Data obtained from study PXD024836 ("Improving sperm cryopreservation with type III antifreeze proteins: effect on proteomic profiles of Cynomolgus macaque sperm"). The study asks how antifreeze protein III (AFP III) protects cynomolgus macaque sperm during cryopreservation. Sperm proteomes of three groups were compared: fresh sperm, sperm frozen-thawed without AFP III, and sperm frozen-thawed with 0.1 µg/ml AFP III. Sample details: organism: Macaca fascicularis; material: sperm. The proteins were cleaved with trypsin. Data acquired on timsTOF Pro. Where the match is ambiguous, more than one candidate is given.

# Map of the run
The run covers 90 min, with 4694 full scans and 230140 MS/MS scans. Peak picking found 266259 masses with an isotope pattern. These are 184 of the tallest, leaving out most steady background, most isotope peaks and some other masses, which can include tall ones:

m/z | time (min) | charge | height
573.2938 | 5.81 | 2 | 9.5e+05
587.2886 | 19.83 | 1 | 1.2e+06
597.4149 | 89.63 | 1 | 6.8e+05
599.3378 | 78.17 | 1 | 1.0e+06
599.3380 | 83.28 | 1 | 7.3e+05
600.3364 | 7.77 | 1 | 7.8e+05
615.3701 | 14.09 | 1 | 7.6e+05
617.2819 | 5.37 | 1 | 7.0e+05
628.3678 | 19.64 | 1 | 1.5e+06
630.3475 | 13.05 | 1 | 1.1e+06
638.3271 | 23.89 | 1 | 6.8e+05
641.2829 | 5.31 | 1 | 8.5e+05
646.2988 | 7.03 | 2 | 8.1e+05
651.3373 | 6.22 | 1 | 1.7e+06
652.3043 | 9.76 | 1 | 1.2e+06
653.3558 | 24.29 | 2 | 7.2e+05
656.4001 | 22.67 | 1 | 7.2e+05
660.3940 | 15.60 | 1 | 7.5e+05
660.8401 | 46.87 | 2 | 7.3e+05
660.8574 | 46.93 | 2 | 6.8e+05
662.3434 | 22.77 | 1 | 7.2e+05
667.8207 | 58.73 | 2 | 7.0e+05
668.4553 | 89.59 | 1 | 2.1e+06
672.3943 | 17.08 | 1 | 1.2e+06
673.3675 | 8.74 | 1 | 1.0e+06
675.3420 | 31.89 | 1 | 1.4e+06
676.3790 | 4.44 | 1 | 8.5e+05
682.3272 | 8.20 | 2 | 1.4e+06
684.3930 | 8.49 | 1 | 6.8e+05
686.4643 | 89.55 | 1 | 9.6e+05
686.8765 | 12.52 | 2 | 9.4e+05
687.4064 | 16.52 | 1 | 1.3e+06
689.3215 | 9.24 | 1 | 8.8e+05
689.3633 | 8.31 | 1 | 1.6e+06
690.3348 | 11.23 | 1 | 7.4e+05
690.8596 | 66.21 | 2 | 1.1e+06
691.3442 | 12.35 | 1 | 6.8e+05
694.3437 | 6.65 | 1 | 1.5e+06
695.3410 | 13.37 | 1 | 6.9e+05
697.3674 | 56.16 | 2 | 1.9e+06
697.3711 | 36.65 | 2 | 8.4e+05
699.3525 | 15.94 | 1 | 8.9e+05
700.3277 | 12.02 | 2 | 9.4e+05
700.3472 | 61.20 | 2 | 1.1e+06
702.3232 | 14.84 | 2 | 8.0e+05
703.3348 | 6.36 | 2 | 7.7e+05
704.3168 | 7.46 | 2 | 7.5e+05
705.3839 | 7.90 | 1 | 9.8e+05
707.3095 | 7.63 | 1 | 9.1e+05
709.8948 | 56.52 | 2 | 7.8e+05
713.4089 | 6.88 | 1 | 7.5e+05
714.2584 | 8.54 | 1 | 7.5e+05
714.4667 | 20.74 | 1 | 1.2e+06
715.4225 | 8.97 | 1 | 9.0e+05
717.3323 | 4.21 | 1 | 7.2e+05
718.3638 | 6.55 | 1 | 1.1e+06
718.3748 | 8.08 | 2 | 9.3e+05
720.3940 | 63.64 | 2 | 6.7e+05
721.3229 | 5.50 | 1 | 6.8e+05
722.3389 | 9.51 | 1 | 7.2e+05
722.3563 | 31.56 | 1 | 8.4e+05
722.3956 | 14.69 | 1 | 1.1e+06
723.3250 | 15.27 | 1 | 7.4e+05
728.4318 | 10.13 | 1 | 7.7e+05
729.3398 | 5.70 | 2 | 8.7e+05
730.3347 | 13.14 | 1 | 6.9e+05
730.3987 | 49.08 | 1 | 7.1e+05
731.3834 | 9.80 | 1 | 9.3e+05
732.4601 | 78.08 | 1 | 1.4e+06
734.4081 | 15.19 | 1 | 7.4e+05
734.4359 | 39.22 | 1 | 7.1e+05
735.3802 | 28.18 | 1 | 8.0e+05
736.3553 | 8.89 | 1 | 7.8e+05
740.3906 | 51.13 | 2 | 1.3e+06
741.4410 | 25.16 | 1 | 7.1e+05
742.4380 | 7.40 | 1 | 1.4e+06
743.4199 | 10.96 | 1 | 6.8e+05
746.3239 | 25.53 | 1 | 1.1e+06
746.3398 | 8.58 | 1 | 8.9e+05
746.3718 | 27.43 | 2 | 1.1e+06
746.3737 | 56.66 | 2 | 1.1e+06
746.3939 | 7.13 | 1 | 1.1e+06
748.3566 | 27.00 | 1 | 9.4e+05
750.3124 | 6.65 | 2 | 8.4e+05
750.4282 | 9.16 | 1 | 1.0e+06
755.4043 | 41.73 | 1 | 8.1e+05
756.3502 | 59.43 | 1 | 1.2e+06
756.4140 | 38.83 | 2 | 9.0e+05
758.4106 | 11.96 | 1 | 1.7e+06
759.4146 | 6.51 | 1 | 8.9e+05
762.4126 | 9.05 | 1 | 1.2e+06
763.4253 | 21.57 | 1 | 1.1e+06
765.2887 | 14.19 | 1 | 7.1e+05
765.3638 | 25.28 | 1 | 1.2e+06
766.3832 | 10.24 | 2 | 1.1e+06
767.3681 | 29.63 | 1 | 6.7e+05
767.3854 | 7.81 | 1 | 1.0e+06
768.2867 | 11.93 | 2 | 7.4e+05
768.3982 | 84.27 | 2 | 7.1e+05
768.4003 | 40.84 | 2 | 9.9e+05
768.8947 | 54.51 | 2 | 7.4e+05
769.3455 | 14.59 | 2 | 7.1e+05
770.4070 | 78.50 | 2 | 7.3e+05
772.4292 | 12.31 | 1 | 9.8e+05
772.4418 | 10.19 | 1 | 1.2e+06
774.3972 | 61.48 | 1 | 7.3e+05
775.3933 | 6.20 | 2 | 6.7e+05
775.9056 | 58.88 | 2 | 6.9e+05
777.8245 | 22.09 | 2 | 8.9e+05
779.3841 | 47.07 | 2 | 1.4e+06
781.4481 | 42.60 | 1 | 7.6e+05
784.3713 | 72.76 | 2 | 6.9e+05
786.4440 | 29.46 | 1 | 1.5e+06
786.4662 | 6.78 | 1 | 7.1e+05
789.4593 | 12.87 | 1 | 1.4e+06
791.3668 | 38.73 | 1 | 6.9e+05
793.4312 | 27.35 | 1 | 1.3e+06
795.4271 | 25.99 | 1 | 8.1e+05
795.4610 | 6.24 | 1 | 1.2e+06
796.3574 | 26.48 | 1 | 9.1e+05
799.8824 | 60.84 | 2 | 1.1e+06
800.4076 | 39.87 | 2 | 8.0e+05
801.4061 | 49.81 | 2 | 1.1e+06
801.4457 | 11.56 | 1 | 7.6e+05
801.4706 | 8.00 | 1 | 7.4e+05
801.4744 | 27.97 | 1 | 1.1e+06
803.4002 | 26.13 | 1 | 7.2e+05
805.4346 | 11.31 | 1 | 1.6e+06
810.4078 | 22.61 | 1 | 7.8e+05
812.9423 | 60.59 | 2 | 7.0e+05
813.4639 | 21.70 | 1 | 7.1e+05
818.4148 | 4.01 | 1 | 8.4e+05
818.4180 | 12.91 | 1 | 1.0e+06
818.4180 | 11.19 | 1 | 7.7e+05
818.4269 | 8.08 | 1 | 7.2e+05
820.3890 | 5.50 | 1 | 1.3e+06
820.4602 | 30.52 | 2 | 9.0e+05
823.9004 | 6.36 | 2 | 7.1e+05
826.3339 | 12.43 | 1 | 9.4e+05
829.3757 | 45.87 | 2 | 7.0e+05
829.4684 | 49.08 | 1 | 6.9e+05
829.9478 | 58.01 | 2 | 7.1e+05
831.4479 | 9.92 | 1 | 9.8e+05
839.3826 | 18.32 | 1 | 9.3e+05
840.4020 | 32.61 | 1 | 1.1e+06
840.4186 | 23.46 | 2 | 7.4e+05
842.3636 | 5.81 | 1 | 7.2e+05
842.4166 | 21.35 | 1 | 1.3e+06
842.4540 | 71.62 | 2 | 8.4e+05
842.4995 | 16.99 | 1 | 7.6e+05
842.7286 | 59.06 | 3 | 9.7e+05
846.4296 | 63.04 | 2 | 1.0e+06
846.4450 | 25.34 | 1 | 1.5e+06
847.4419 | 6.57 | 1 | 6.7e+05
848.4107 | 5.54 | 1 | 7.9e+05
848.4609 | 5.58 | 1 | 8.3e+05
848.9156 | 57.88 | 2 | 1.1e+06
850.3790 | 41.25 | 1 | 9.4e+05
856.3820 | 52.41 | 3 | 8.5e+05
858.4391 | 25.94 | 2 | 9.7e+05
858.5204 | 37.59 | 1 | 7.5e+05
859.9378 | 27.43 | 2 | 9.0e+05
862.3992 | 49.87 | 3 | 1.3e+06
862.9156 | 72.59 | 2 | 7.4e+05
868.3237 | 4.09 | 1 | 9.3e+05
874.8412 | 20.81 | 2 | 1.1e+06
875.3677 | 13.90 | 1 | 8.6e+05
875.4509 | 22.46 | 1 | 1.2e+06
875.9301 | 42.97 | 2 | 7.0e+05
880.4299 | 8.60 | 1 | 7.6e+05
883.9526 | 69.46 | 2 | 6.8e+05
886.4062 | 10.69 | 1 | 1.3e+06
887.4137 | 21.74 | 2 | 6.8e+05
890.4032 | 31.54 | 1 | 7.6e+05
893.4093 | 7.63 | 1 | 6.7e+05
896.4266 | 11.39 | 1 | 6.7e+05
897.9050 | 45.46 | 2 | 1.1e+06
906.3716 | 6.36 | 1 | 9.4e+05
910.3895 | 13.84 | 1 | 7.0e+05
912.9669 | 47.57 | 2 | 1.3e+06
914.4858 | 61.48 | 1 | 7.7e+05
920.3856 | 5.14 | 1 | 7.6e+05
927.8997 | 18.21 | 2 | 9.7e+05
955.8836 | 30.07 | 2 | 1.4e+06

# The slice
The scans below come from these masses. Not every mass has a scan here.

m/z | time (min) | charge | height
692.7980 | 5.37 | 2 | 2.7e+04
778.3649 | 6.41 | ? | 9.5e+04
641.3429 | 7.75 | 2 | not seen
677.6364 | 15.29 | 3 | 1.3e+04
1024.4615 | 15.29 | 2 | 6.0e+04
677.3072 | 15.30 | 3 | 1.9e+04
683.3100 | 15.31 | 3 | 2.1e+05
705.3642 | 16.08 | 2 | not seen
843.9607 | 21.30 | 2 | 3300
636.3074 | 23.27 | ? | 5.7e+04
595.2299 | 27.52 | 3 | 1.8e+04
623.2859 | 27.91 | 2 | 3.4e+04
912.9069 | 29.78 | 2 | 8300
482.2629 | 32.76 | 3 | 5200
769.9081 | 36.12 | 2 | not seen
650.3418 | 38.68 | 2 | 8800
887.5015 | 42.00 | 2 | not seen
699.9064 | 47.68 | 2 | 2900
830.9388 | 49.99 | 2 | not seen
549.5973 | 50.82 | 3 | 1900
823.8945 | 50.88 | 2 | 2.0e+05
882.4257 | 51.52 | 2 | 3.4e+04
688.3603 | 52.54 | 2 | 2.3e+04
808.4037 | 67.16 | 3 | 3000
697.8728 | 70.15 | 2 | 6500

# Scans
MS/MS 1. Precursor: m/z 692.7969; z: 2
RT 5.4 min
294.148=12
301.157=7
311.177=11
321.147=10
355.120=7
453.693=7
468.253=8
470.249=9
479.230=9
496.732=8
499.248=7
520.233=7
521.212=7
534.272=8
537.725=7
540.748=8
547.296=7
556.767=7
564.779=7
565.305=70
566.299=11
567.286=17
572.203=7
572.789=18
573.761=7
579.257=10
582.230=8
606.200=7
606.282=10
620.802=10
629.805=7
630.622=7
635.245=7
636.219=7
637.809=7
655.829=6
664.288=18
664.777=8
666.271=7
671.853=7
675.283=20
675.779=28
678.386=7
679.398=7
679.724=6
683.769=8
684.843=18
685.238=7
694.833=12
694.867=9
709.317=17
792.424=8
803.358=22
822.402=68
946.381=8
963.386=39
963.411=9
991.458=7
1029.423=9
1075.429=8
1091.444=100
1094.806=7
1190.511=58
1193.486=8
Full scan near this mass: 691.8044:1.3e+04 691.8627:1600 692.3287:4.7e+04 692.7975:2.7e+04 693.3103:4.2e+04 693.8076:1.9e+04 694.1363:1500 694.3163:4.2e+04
Interpreted peaks: [(664.288, "y10++"), (803.358, "y6"), (963.386, "y7"), (1091.444, "y8"), (1190.511, "y9")]
Putative IDs: {"GHVQC(+57.02)SNTYYR": "99%"}

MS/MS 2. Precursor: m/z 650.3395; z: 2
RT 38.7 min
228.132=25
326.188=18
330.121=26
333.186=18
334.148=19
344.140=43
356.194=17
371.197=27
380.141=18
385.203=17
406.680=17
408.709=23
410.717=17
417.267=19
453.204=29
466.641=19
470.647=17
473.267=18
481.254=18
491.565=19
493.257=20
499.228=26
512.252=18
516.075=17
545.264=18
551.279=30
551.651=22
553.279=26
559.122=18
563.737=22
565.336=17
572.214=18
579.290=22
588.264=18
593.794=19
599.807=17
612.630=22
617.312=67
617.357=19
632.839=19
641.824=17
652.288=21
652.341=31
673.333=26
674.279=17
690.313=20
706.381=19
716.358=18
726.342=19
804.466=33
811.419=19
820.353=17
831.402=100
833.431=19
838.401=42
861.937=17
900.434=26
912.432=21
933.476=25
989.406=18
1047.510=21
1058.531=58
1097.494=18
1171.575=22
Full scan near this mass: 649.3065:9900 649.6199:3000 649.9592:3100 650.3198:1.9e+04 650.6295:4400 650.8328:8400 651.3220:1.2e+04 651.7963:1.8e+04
Interpreted peaks: [(333.186, "y2"), (356.194, "b3"), (410.717, "b7++"), (593.794, "y9++"), (617.312, "y4"), (641.824, "p-NH3++"), (831.402, "y6"), (1058.531, "y8")]
Putative IDs: {"IQNLDVHFWK": "99%"}

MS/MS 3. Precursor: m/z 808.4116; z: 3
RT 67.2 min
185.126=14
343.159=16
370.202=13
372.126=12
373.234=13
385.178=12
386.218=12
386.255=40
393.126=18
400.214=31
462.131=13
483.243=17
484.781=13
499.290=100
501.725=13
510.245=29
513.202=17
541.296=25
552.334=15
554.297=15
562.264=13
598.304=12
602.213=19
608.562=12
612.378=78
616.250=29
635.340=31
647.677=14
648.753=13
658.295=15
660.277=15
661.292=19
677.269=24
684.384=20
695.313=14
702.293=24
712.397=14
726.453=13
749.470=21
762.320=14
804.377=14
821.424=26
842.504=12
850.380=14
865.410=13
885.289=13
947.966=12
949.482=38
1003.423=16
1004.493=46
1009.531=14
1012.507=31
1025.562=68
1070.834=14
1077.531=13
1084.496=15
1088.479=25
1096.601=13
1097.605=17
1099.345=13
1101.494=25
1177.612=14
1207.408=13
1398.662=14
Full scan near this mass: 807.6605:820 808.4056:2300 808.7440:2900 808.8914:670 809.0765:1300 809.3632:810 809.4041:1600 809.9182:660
Interpreted peaks: [(400.214, "b5"), (484.781, "y8++"), (499.290, "y4"), (612.378, "y5"), (1012.507, "y19++"), (1025.562, "y9"), (1096.601, "y10"), (1097.605, "y10 M+1"), (1398.662, "b15")]
Putative IDs: {"AASGLPSC(+57.02)DAAVNLAGENILNPLR": "80%"}

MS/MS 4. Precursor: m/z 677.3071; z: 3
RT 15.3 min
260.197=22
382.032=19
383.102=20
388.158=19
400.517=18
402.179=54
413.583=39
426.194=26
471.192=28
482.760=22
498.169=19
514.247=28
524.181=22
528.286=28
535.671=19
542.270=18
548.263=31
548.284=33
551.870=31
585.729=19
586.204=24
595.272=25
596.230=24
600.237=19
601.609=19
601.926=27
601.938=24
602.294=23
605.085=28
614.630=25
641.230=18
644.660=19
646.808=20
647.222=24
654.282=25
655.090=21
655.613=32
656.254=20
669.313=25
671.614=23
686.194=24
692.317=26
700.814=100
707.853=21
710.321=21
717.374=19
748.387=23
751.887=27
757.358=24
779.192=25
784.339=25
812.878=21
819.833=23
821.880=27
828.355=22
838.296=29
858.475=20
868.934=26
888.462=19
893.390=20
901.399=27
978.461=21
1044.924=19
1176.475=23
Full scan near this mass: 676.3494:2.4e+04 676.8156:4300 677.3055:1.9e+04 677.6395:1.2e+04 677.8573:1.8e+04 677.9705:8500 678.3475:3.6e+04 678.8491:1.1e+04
Interpreted peaks: [(260.197, "y2"), (548.284, "y4"), (692.317, "y12-NH3++"), (700.814, "y12++"), (748.387, "y6"), (757.358, "y13++"), (812.878, "y14-NH3++"), (828.355, "b7-NH3"), (901.399, "y15++")]
Putative IDs: {"VEC(+57.02)QISQC(+57.02)GT(-18.01)HTVC(+57.02)QLK": "20%", "VEC(+57.02)QIS(-18.01)QC(+57.02)GTHTVC(+57.02)QLK": "15%"}
Localization is not certain.

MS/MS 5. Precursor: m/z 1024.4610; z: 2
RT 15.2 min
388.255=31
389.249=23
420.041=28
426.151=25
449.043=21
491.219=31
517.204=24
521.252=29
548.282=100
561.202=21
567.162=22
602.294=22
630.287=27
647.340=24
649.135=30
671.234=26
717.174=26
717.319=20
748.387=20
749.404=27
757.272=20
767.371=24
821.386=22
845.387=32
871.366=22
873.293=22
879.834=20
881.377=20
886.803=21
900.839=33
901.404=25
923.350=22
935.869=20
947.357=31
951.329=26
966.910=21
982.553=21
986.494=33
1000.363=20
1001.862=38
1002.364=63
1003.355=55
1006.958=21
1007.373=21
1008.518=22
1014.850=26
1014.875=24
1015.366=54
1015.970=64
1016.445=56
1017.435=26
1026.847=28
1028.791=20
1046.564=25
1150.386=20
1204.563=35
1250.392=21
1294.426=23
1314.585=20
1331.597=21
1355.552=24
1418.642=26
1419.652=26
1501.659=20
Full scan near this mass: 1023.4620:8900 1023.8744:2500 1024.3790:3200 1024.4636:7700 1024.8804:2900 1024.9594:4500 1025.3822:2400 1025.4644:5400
Interpreted peaks: [(388.255, "y3"), (517.204, "b4"), (548.282, "y4"), (602.294, "y10++"), (630.287, "b5"), (647.340, "y5"), (717.319, "b6"), (748.387, "y6"), (821.386, "y14-H2O++"), (845.387, "b7"), (901.404, "y15-H2O++"), (986.494, "y8"), (1015.970, "p-NH3++"), (1314.585, "y11-NH3"), (1331.597, "y11"), (1418.642, "y12"), (1419.652, "y12 M+1")]
Putative IDs: {"VEC(+57.02)QISQC(+57.02)GTHTVC(+57.02)QLK": "99%"}

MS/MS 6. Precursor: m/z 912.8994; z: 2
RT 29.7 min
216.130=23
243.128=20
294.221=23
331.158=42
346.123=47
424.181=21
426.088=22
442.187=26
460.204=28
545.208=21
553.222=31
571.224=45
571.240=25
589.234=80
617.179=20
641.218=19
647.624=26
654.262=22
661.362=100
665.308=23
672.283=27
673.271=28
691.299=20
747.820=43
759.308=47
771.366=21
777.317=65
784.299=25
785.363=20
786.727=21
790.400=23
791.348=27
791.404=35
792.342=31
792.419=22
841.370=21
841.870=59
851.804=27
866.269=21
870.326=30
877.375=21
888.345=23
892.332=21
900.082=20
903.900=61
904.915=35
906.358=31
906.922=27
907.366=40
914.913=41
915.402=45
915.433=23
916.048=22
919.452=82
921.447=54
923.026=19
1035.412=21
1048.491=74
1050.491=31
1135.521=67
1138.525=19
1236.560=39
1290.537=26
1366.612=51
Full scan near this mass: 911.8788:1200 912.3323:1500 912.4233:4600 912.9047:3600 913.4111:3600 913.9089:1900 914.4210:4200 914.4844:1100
Interpreted peaks: [(216.130, "a3"), (331.158, "b4"), (346.123, "int SEE"), (442.187, "b5-H2O"), (460.204, "b5"), (571.240, "b6-H2O"), (589.234, "b6"), (661.362, "y5"), (672.283, "b7-H2O"), (747.820, "y12++"), (759.308, "b8-H2O"), (777.317, "b8"), (790.400, "y6"), (791.348, "y13++"), (888.345, "b9-H2O"), (903.900, "p-H2O++"), (906.358, "b9"), (919.452, "y7"), (1035.412, "b10"), (1048.491, "y8"), (1135.521, "y9"), (1236.560, "y10")]
Putative IDs: {"GSVSEETSEEEC(+57.02)QLLK": "99%"}

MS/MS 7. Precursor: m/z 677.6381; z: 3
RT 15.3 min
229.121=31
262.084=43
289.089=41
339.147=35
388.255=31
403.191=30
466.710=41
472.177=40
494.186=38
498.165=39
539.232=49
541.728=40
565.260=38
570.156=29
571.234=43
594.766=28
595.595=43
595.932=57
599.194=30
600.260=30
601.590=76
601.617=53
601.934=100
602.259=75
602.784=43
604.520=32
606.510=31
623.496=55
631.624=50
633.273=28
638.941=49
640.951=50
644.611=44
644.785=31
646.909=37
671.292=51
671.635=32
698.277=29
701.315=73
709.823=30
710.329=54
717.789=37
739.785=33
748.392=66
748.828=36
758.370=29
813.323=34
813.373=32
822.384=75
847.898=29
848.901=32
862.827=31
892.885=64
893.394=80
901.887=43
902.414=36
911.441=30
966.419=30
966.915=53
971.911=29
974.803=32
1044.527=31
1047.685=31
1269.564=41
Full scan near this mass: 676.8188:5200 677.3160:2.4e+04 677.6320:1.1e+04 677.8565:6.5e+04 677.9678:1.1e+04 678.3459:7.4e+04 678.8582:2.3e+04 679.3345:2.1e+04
Interpreted peaks: [(229.121, "b2"), (388.255, "y3"), (671.635, "p-H2O+++"), (701.315, "y12++"), (748.392, "y6"), (813.323, "b14-H2O++"), (813.373, "y14-NH3++"), (892.885, "y15-H2O++"), (893.394, "y15-NH3++"), (901.887, "y15++"), (966.419, "y16++"), (966.915, "y16++ M+1")]
Putative IDs: {"VEC(+57.02)QISQ(-17.03)C(+57.02)GTHTVC(+57.02)QLK": "25%", "VEC(+57.02)Q(-17.03)ISQC(+57.02)GTHTVC(+57.02)QLK": "15%"}
Localization is not certain.

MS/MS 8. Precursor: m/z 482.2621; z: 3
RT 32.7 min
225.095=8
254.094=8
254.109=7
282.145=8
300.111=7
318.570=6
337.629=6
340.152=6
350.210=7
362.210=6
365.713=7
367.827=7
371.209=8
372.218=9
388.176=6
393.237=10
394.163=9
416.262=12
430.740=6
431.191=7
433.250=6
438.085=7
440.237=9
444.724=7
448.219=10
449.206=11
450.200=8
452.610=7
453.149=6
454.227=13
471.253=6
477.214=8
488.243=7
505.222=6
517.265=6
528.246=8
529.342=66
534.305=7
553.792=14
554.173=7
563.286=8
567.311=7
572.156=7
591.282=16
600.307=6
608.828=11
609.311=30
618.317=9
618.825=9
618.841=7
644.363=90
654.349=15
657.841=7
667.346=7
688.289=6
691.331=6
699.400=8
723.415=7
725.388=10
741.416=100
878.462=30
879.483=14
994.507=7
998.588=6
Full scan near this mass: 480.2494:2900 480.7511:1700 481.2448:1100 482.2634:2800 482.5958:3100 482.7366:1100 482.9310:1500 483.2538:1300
Interpreted peaks: [(371.209, "y6++"), (416.262, "y3"), (454.227, "int PQLD"), (488.243, "y8-H2O++"), (529.342, "y4"), (553.792, "y9++"), (563.286, "b10-NH3++"), (567.311, "b5"), (591.282, "int PQLDH"), (608.828, "y10-H2O++"), (609.311, "y10-NH3++"), (644.363, "y5"), (657.841, "y11-NH3++"), (741.416, "y6"), (878.462, "y7")]
Putative IDs: {"LPQLDHPN(+0.98)LIQR": "99%"}

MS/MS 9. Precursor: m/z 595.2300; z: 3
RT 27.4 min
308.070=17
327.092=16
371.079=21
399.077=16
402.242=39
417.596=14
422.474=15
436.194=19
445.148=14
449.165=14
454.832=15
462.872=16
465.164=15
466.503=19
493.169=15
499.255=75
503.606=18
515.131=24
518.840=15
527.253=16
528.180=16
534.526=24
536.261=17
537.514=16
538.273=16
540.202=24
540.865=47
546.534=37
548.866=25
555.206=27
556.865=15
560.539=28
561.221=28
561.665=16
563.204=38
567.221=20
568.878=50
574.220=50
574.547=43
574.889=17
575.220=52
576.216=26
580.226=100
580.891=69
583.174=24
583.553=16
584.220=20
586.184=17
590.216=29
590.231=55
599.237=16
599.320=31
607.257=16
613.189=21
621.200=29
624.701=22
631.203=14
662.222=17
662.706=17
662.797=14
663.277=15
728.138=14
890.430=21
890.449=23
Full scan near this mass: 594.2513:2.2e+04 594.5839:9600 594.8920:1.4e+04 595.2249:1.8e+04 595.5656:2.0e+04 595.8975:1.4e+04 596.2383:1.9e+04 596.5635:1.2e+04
Interpreted peaks: none made
Putative IDs: unknown

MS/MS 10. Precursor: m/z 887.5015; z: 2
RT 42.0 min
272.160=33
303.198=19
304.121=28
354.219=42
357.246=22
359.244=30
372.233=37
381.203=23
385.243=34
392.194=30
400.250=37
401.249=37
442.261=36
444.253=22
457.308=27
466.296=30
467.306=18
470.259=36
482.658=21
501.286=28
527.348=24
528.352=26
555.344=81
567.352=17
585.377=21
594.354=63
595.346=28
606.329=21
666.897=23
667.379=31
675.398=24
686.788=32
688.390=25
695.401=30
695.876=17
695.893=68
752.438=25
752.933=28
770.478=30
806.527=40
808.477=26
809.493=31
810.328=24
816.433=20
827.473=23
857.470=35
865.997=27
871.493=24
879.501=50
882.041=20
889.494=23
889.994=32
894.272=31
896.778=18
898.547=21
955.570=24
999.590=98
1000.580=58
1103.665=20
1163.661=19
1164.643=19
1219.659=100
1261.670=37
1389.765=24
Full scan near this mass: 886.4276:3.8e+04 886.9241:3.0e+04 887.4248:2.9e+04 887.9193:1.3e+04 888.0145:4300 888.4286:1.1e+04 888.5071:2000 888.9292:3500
Interpreted peaks: [(272.160, "b3"), (303.198, "y3"), (357.246, "a4"), (385.243, "b4"), (400.250, "y4"), (442.261, "b5"), (527.348, "a6"), (555.344, "b6"), (594.354, "b7-H2O"), (666.897, "y12++"), (695.401, "y13++"), (770.478, "y7"), (808.477, "y15++"), (898.547, "y8"), (999.590, "y9"), (1219.659, "y11"), (1389.765, "y13")]
Putative IDs: {"ASLIGLGYTQTLRPGVK": "99%"}

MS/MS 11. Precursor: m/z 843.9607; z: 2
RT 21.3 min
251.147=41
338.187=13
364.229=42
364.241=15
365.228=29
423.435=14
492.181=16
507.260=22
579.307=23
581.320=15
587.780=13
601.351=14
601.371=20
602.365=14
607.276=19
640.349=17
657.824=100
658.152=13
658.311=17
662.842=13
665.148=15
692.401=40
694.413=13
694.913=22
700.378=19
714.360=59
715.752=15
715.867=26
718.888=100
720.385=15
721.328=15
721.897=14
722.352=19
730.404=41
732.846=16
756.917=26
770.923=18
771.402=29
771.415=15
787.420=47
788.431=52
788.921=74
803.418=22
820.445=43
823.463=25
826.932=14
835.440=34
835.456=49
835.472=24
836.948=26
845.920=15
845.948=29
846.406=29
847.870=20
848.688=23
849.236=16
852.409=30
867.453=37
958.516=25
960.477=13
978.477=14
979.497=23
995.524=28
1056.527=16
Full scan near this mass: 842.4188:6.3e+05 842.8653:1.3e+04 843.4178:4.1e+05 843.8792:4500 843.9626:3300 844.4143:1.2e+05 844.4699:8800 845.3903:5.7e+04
Interpreted peaks: [(251.147, "b2"), (364.229, "b3"), (507.260, "int QLQH"), (601.371, "y5"), (657.824, "b11++"), (692.401, "b6"), (714.360, "b12++"), (718.888, "y12++"), (730.404, "y6"), (770.923, "b13++"), (787.420, "y13++"), (803.418, "b7-NH3"), (820.445, "b7"), (835.456, "p-NH3++"), (867.453, "y7"), (978.477, "y8-NH3"), (995.524, "y8")]
Putative IDs: {"LHISQLQHENNILK": "99%"}

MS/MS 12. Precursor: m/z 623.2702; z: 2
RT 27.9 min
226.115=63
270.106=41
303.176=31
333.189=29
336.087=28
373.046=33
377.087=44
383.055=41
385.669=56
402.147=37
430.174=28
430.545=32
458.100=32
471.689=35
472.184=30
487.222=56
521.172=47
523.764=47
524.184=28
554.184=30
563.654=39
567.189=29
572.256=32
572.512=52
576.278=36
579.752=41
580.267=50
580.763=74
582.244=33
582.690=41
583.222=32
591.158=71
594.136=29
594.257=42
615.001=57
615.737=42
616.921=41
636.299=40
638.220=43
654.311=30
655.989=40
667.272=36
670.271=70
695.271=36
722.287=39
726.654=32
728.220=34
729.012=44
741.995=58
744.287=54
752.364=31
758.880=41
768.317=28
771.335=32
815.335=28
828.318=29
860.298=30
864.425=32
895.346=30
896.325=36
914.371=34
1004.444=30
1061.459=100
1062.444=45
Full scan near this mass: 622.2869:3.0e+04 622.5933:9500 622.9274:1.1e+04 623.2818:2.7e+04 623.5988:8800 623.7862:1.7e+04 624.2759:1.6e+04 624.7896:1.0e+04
Interpreted peaks: [(333.189, "y2"), (576.278, "y4"), (579.752, "y10++"), (670.271, "b7"), (895.346, "b9-H2O"), (896.325, "b9-NH3"), (1004.444, "y8"), (1061.459, "y9")]
Putative IDs: {"SPGDNQAQDWK": "70%"}

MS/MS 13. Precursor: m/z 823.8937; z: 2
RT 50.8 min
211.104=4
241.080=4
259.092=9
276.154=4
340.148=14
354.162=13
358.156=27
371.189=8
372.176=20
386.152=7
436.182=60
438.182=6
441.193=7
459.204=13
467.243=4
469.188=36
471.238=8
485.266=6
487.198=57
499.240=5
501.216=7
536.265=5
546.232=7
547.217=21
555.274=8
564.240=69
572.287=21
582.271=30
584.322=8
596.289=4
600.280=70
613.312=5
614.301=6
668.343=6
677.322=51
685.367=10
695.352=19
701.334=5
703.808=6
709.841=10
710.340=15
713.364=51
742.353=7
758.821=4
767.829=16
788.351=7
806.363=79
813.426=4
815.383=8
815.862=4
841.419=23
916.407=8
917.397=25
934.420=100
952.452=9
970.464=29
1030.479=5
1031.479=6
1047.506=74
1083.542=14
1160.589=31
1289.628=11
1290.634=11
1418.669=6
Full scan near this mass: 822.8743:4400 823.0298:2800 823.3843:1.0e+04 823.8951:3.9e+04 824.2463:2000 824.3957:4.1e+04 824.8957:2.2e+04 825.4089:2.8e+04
Interpreted peaks: [(211.104, "b2-H2O"), (241.080, "int EE-H2O"), (259.092, "int EE"), (276.154, "y2"), (340.148, "b3-H2O"), (354.162, "int EEL-H2O"), (358.156, "b3"), (371.189, "int LQE"), (372.176, "int EEL"), (436.182, "y3"), (459.204, "y7-NH3++"), (469.188, "b4-H2O"), (471.238, "int VEEL"), (487.198, "b4"), (546.232, "y4-H2O"), (547.217, "y4-NH3"), (564.240, "y4"), (572.287, "y9-NH3++"), (582.271, "b5-H2O"), (600.280, "b5"), (677.322, "y5"), (685.367, "a6"), (695.352, "b6-H2O"), (709.841, "y11++"), (710.340, "y11++ M+1"), (713.364, "b6"), (788.351, "y6-H2O"), (806.363, "y6"), (813.426, "a7"), (815.383, "p-NH3++"), (841.419, "b7"), (916.407, "y7-H2O"), (917.397, "y7-NH3"), (934.420, "y7"), (952.452, "b8-H2O"), (970.464, "b8"), (1030.479, "y8-NH3"), (1031.479, "y8-NH3 M+1"), (1047.506, "y8"), (1083.542, "b9"), (1160.589, "y9"), (1289.628, "y10"), (1290.634, "y10 M+1"), (1418.669, "y11")]
Putative IDs: {"EVEELLQEIQC(+57.02)EK": "99%"}

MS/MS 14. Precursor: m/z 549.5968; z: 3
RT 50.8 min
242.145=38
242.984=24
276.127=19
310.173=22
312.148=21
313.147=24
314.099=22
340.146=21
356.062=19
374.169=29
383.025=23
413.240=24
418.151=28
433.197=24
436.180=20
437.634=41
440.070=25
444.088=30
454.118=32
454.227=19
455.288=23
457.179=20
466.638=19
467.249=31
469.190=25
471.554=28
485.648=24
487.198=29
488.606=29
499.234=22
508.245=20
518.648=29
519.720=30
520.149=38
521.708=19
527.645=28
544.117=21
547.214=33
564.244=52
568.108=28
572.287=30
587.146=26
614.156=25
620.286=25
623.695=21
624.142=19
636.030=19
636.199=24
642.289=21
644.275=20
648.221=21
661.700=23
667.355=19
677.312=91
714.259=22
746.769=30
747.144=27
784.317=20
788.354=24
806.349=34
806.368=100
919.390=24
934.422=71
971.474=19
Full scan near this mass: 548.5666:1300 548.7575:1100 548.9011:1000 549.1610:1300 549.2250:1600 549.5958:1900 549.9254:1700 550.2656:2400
The same neutral mass as scan 13, in a different charge state and at about the same time. The peaks in common include scan 13's b4, y3, y4, y5, y6 and y7.
Interpreted peaks: [(340.146, "b3-H2O"), (436.180, "y3"), (469.190, "b4-H2O"), (487.198, "b4"), (547.214, "y4-NH3"), (564.244, "y4"), (572.287, "y9-NH3++"), (677.312, "y5"), (788.354, "y6-H2O"), (806.368, "y6"), (934.422, "y7")]
Putative IDs: {"EVEELLQEIQC(+57.02)EK": "90%"}

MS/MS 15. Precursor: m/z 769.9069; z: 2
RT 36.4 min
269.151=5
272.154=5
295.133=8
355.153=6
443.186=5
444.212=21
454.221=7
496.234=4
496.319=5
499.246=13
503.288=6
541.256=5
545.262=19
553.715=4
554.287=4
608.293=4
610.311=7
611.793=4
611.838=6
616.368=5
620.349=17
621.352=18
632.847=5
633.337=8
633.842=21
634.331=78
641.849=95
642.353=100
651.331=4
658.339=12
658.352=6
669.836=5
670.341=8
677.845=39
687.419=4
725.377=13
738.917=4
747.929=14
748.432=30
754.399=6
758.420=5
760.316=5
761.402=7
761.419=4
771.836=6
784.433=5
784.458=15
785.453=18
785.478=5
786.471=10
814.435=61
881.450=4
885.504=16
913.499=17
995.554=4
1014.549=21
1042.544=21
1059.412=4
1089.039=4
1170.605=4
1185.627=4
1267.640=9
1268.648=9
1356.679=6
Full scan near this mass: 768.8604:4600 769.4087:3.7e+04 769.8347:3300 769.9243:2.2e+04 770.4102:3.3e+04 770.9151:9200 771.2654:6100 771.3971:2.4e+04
Interpreted peaks: [(272.154, "b3"), (444.212, "y4"), (545.262, "y5"), (608.293, "b6-H2O"), (610.311, "int PQEVGV"), (634.331, "y12++"), (658.352, "y6"), (677.845, "y13++"), (725.377, "b7"), (761.402, "p-NH3++"), (814.435, "y8"), (913.499, "y9"), (1042.544, "y10"), (1170.605, "y11"), (1267.640, "y12"), (1268.648, "y12 M+1")]
Putative IDs: {"AISPQEVGVLTGPDR": "99%"}

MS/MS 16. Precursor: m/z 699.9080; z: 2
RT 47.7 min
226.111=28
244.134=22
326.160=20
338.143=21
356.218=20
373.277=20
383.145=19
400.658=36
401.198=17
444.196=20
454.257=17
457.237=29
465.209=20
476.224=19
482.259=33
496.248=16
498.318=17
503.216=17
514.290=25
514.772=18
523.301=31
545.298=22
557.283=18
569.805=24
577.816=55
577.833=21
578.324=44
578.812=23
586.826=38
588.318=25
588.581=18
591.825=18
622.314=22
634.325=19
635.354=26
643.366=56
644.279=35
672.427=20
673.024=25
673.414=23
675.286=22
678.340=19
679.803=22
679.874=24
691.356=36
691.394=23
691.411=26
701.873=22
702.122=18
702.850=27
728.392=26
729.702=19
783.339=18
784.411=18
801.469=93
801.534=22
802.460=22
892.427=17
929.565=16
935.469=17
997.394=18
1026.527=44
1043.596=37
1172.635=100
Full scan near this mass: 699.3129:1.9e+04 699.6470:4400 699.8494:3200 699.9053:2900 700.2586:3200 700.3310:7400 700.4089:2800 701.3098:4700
Interpreted peaks: [(356.218, "b3"), (373.277, "y3"), (577.816, "y10-H2O++"), (578.324, "y10-NH3++"), (586.826, "y10++"), (643.366, "y11++"), (672.427, "y6"), (691.394, "p-NH3++"), (784.411, "b7"), (801.469, "y7"), (929.565, "y8"), (1026.527, "b9"), (1043.596, "y9"), (1172.635, "y10")]
Putative IDs: {"ILENKEGLELLK": "99%"}

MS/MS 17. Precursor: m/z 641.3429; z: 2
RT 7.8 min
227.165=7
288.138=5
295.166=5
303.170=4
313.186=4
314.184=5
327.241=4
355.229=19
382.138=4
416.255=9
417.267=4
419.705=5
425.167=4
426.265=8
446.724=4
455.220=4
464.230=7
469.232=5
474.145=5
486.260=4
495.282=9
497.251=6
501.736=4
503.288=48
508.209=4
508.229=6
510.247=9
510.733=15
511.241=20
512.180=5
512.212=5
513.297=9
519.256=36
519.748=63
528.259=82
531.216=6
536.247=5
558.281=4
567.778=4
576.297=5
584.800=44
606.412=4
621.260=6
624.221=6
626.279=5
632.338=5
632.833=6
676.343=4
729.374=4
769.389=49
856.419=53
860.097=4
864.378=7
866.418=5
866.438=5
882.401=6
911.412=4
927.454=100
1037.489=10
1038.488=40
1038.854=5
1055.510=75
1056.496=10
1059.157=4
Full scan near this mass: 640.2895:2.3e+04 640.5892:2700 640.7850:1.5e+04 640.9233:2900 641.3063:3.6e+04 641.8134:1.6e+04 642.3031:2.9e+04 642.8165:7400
Interpreted peaks: [(355.229, "b3"), (416.255, "y3"), (419.705, "y7-H2O++"), (426.265, "b4"), (464.230, "y8++"), (486.260, "y4-NH3"), (495.282, "b5-H2O"), (503.288, "y4"), (513.297, "b5"), (519.256, "y9-H2O++"), (519.748, "y9-NH3++"), (528.259, "y9++"), (584.800, "y10++"), (632.338, "p-H2O++"), (632.833, "p-NH3++"), (769.389, "y6"), (856.419, "y7"), (927.454, "y8"), (1038.488, "y9-NH3"), (1055.510, "y9")]
Putative IDs: {"LIQASEHSLQR": "99%"}

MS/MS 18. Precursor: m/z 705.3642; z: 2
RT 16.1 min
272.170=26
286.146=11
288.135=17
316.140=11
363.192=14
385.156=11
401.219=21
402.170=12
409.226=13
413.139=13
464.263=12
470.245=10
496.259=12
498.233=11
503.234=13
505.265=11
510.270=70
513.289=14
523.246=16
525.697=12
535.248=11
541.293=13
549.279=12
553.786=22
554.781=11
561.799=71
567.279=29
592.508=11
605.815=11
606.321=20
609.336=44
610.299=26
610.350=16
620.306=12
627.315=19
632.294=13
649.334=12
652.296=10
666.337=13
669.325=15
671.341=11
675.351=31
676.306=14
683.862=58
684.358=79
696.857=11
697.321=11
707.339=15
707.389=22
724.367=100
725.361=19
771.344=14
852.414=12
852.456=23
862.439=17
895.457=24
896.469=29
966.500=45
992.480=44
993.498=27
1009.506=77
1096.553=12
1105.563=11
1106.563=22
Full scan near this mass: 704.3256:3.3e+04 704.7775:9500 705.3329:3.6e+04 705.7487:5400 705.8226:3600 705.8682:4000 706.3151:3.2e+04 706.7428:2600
Interpreted peaks: [(272.170, "y2"), (286.146, "int NK(+43.01)"), (288.135, "b3"), (401.219, "b4"), (409.226, "y3"), (496.259, "y8-H2O++"), (498.233, "b5-NH3"), (505.265, "y8++"), (510.270, "y4"), (561.799, "y9++"), (609.336, "y5"), (627.315, "y10++"), (669.325, "b6-NH3"), (696.857, "p-NH3++"), (707.339, "y6-NH3"), (724.367, "y6"), (895.457, "y7"), (992.480, "y8-NH3"), (1009.506, "y8"), (1105.563, "y9-NH3")]
Putative IDs: {"GVMINK(+43.01)DVTHPR": "90%"}

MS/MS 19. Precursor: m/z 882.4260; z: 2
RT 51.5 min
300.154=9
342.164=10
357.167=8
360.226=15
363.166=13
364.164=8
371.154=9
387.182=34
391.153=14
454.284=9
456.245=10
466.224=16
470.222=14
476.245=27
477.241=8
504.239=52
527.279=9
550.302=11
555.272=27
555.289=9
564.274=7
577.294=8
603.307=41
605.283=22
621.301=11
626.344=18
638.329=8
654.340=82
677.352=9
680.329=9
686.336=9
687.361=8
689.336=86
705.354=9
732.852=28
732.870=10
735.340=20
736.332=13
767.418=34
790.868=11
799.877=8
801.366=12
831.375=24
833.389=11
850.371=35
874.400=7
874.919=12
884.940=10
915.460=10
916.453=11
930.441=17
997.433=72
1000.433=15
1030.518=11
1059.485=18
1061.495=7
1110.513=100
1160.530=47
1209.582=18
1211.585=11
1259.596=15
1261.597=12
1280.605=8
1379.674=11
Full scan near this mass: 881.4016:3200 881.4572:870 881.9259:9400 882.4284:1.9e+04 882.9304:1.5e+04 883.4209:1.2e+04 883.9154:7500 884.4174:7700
Interpreted peaks: [(300.154, "b3"), (360.226, "int VIF"), (371.154, "int DSPA"), (387.182, "b4"), (466.224, "b5-H2O"), (477.241, "y4"), (527.279, "a6"), (555.272, "b6"), (564.274, "y5"), (605.283, "y11++"), (621.301, "y6"), (626.344, "a7"), (654.340, "b7"), (680.329, "y13-H2O++"), (689.336, "y13++"), (732.870, "y14++"), (735.340, "y7"), (767.418, "b8"), (850.371, "y8"), (997.433, "y9"), (1110.513, "y10"), (1209.582, "y11"), (1280.605, "y12")]
Putative IDs: {"ALDSPAVIFDNGSGLC(+57.02)K": "99%"}

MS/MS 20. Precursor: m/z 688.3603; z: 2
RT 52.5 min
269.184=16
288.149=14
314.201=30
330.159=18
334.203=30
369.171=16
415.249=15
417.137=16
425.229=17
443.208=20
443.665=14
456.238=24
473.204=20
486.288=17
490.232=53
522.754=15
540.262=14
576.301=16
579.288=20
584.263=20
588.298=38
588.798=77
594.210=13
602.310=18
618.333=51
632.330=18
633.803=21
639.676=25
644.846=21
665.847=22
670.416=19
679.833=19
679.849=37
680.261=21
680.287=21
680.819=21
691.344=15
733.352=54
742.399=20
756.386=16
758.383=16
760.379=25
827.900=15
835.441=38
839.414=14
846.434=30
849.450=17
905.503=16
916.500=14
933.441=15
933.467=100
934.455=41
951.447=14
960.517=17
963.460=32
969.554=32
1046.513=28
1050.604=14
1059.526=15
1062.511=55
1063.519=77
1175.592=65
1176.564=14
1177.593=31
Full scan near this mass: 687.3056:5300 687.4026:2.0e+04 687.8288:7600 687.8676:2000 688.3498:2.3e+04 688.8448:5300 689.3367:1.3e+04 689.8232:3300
Interpreted peaks: [(314.201, "b3"), (330.159, "int LES"), (425.229, "b4-H2O"), (473.204, "y3-NH3"), (490.232, "y3"), (522.754, "y8-H2O++"), (579.288, "y9-H2O++"), (588.298, "y9++"), (618.333, "y4"), (644.846, "y10++"), (679.849, "p-NH3++"), (733.352, "y5"), (758.383, "b7"), (846.434, "y6"), (933.467, "y7"), (1062.511, "y8"), (1175.592, "y9")]
Putative IDs: {"SILESLDKWER": "99%"}

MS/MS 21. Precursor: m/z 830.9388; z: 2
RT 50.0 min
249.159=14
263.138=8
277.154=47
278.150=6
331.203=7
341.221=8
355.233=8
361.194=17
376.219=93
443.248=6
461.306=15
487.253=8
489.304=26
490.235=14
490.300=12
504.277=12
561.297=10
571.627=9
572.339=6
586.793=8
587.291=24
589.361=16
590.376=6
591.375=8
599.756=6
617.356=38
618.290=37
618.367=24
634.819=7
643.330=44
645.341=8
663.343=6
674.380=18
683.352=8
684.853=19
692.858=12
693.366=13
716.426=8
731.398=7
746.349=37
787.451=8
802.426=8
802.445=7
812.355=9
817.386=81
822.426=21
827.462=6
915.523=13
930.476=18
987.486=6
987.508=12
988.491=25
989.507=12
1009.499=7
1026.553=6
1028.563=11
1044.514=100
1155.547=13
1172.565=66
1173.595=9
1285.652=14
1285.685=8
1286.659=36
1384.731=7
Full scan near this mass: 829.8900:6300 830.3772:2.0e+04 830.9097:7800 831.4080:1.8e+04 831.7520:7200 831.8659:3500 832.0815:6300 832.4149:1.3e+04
Interpreted peaks: [(249.159, "a2"), (263.138, "int YV"), (277.154, "b2"), (361.194, "y2"), (376.219, "b3"), (461.306, "a4"), (489.304, "b4"), (490.235, "y3"), (504.277, "int YVLQ"), (586.793, "y10++"), (589.361, "a5"), (617.356, "b5"), (618.290, "y4"), (634.819, "y11-NH3++"), (643.330, "y11++"), (674.380, "b6"), (692.858, "y12++"), (693.366, "y12++ M+1"), (731.398, "b7"), (746.349, "y5"), (817.386, "y6"), (822.426, "p-NH3++"), (827.462, "b8-NH3"), (915.523, "b9"), (930.476, "y7"), (987.508, "y8"), (1026.553, "b10-NH3"), (1044.514, "y9"), (1155.547, "y10-NH3"), (1172.565, "y10"), (1285.652, "y11"), (1384.731, "y12")]
Putative IDs: {"LYVLQGGLAQQEWR": "99%"}

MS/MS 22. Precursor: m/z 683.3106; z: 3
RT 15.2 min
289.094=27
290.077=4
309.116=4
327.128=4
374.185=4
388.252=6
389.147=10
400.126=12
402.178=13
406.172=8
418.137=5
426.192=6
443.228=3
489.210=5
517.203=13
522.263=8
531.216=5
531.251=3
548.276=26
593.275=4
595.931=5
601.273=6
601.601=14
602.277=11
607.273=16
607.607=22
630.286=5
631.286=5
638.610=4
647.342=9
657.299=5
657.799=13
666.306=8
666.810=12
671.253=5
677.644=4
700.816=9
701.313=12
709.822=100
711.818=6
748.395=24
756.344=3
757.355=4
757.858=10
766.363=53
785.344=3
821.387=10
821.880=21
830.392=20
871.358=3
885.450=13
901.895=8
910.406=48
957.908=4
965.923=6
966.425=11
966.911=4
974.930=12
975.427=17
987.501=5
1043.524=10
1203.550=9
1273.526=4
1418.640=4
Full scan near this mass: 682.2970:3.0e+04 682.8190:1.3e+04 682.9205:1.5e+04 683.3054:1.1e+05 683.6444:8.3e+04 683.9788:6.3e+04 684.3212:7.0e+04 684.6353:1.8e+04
Same neutral mass as scan 5, in a different charge state and at about the same time. Shared peaks include that scan's b4, b5, y3, y4, y5, y6 and y12.
Interpreted peaks: [(289.094, "int C(+57.02)Q"), (290.077, "int EC(+57.02)"), (388.252, "y3"), (389.147, "b3"), (400.126, "int EC(+57.02)Q-H2O"), (402.178, "int C(+57.02)QI"), (418.137, "int EC(+57.02)Q"), (443.228, "y7++"), (489.210, "a4"), (517.203, "b4"), (522.263, "y9++"), (531.216, "int EC(+57.02)QI"), (531.251, "y4-NH3"), (548.276, "y4"), (593.275, "y10-H2O++"), (602.277, "y10++"), (607.273, "y15+++"), (607.607, "y15+++ M+1"), (630.286, "b5"), (647.342, "y5"), (657.299, "y11-H2O++"), (657.799, "y11-NH3++"), (666.306, "y11++"), (666.810, "y11++ M+1"), (700.816, "y12-H2O++"), (701.313, "y12-NH3++"), (709.822, "y12++"), (748.395, "y6"), (757.355, "y13-H2O++"), (757.858, "y13-NH3++"), (766.363, "y13++"), (821.387, "y14-H2O++"), (821.880, "y14-NH3++"), (830.392, "y14++"), (885.450, "y7"), (901.895, "y15-NH3++"), (910.406, "y15++"), (965.923, "y16-H2O++"), (966.425, "y16-NH3++"), (974.930, "y16++"), (975.427, "y16++ M+1"), (1043.524, "y9"), (1203.550, "y10"), (1418.640, "y12")]
Putative IDs: {"VEC(+57.02)QISQC(+57.02)GTHTVC(+57.02)QLK": "99%"}

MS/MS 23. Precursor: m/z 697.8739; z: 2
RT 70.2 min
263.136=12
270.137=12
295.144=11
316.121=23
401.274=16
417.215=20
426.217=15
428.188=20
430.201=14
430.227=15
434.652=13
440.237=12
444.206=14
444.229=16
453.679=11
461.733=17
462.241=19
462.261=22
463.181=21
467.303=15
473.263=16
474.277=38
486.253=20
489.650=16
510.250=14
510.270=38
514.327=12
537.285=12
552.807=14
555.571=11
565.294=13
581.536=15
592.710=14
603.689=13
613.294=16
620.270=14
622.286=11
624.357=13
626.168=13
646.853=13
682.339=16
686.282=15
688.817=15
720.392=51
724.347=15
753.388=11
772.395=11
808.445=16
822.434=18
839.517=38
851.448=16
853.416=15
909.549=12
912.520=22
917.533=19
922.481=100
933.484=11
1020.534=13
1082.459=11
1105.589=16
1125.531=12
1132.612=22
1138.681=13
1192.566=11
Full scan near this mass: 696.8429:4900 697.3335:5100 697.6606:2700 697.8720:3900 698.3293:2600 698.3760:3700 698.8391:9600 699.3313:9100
Interpreted peaks: [(417.215, "b8-H2O++"), (510.270, "b5"), (720.392, "b7"), (851.448, "b8"), (922.481, "b9"), (1132.612, "b11")]
Putative IDs: {"STHLAPLMAPILM": "65%"}

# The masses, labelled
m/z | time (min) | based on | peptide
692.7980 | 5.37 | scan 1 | GHVQC(+57.02)SNTYYR
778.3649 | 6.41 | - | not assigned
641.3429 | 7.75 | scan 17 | LIQASEHSLQR
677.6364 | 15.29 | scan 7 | VEC(+57.02)QISQ(-17.03)C(+57.02)GTHTVC(+57.02)QLK (only a guess)
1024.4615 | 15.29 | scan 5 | VEC(+57.02)QISQC(+57.02)GTHTVC(+57.02)QLK
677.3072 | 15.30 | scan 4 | VEC(+57.02)QISQC(+57.02)GT(-18.01)HTVC(+57.02)QLK (only a guess)
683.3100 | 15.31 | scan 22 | VEC(+57.02)QISQC(+57.02)GTHTVC(+57.02)QLK
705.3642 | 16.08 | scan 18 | GVMINK(+43.01)DVTHPR
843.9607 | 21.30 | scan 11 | LHISQLQHENNILK
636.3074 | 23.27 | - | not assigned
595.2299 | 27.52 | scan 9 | not assigned
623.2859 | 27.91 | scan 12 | SPGDNQAQDWK (uncertain)
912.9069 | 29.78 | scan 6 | GSVSEETSEEEC(+57.02)QLLK
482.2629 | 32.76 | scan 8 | LPQLDHPN(+0.98)LIQR
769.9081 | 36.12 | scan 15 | AISPQEVGVLTGPDR
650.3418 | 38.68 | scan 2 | IQNLDVHFWK
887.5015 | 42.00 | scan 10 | ASLIGLGYTQTLRPGVK
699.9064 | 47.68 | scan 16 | ILENKEGLELLK
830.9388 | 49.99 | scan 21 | LYVLQGGLAQQEWR
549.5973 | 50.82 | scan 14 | EVEELLQEIQC(+57.02)EK
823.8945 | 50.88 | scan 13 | EVEELLQEIQC(+57.02)EK
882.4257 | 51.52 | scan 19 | ALDSPAVIFDNGSGLC(+57.02)K
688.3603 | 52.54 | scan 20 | SILESLDKWER
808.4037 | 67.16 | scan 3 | AASGLPSC(+57.02)DAAVNLAGENILNPLR (uncertain)
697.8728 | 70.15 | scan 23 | STHLAPLMAPILM (uncertain)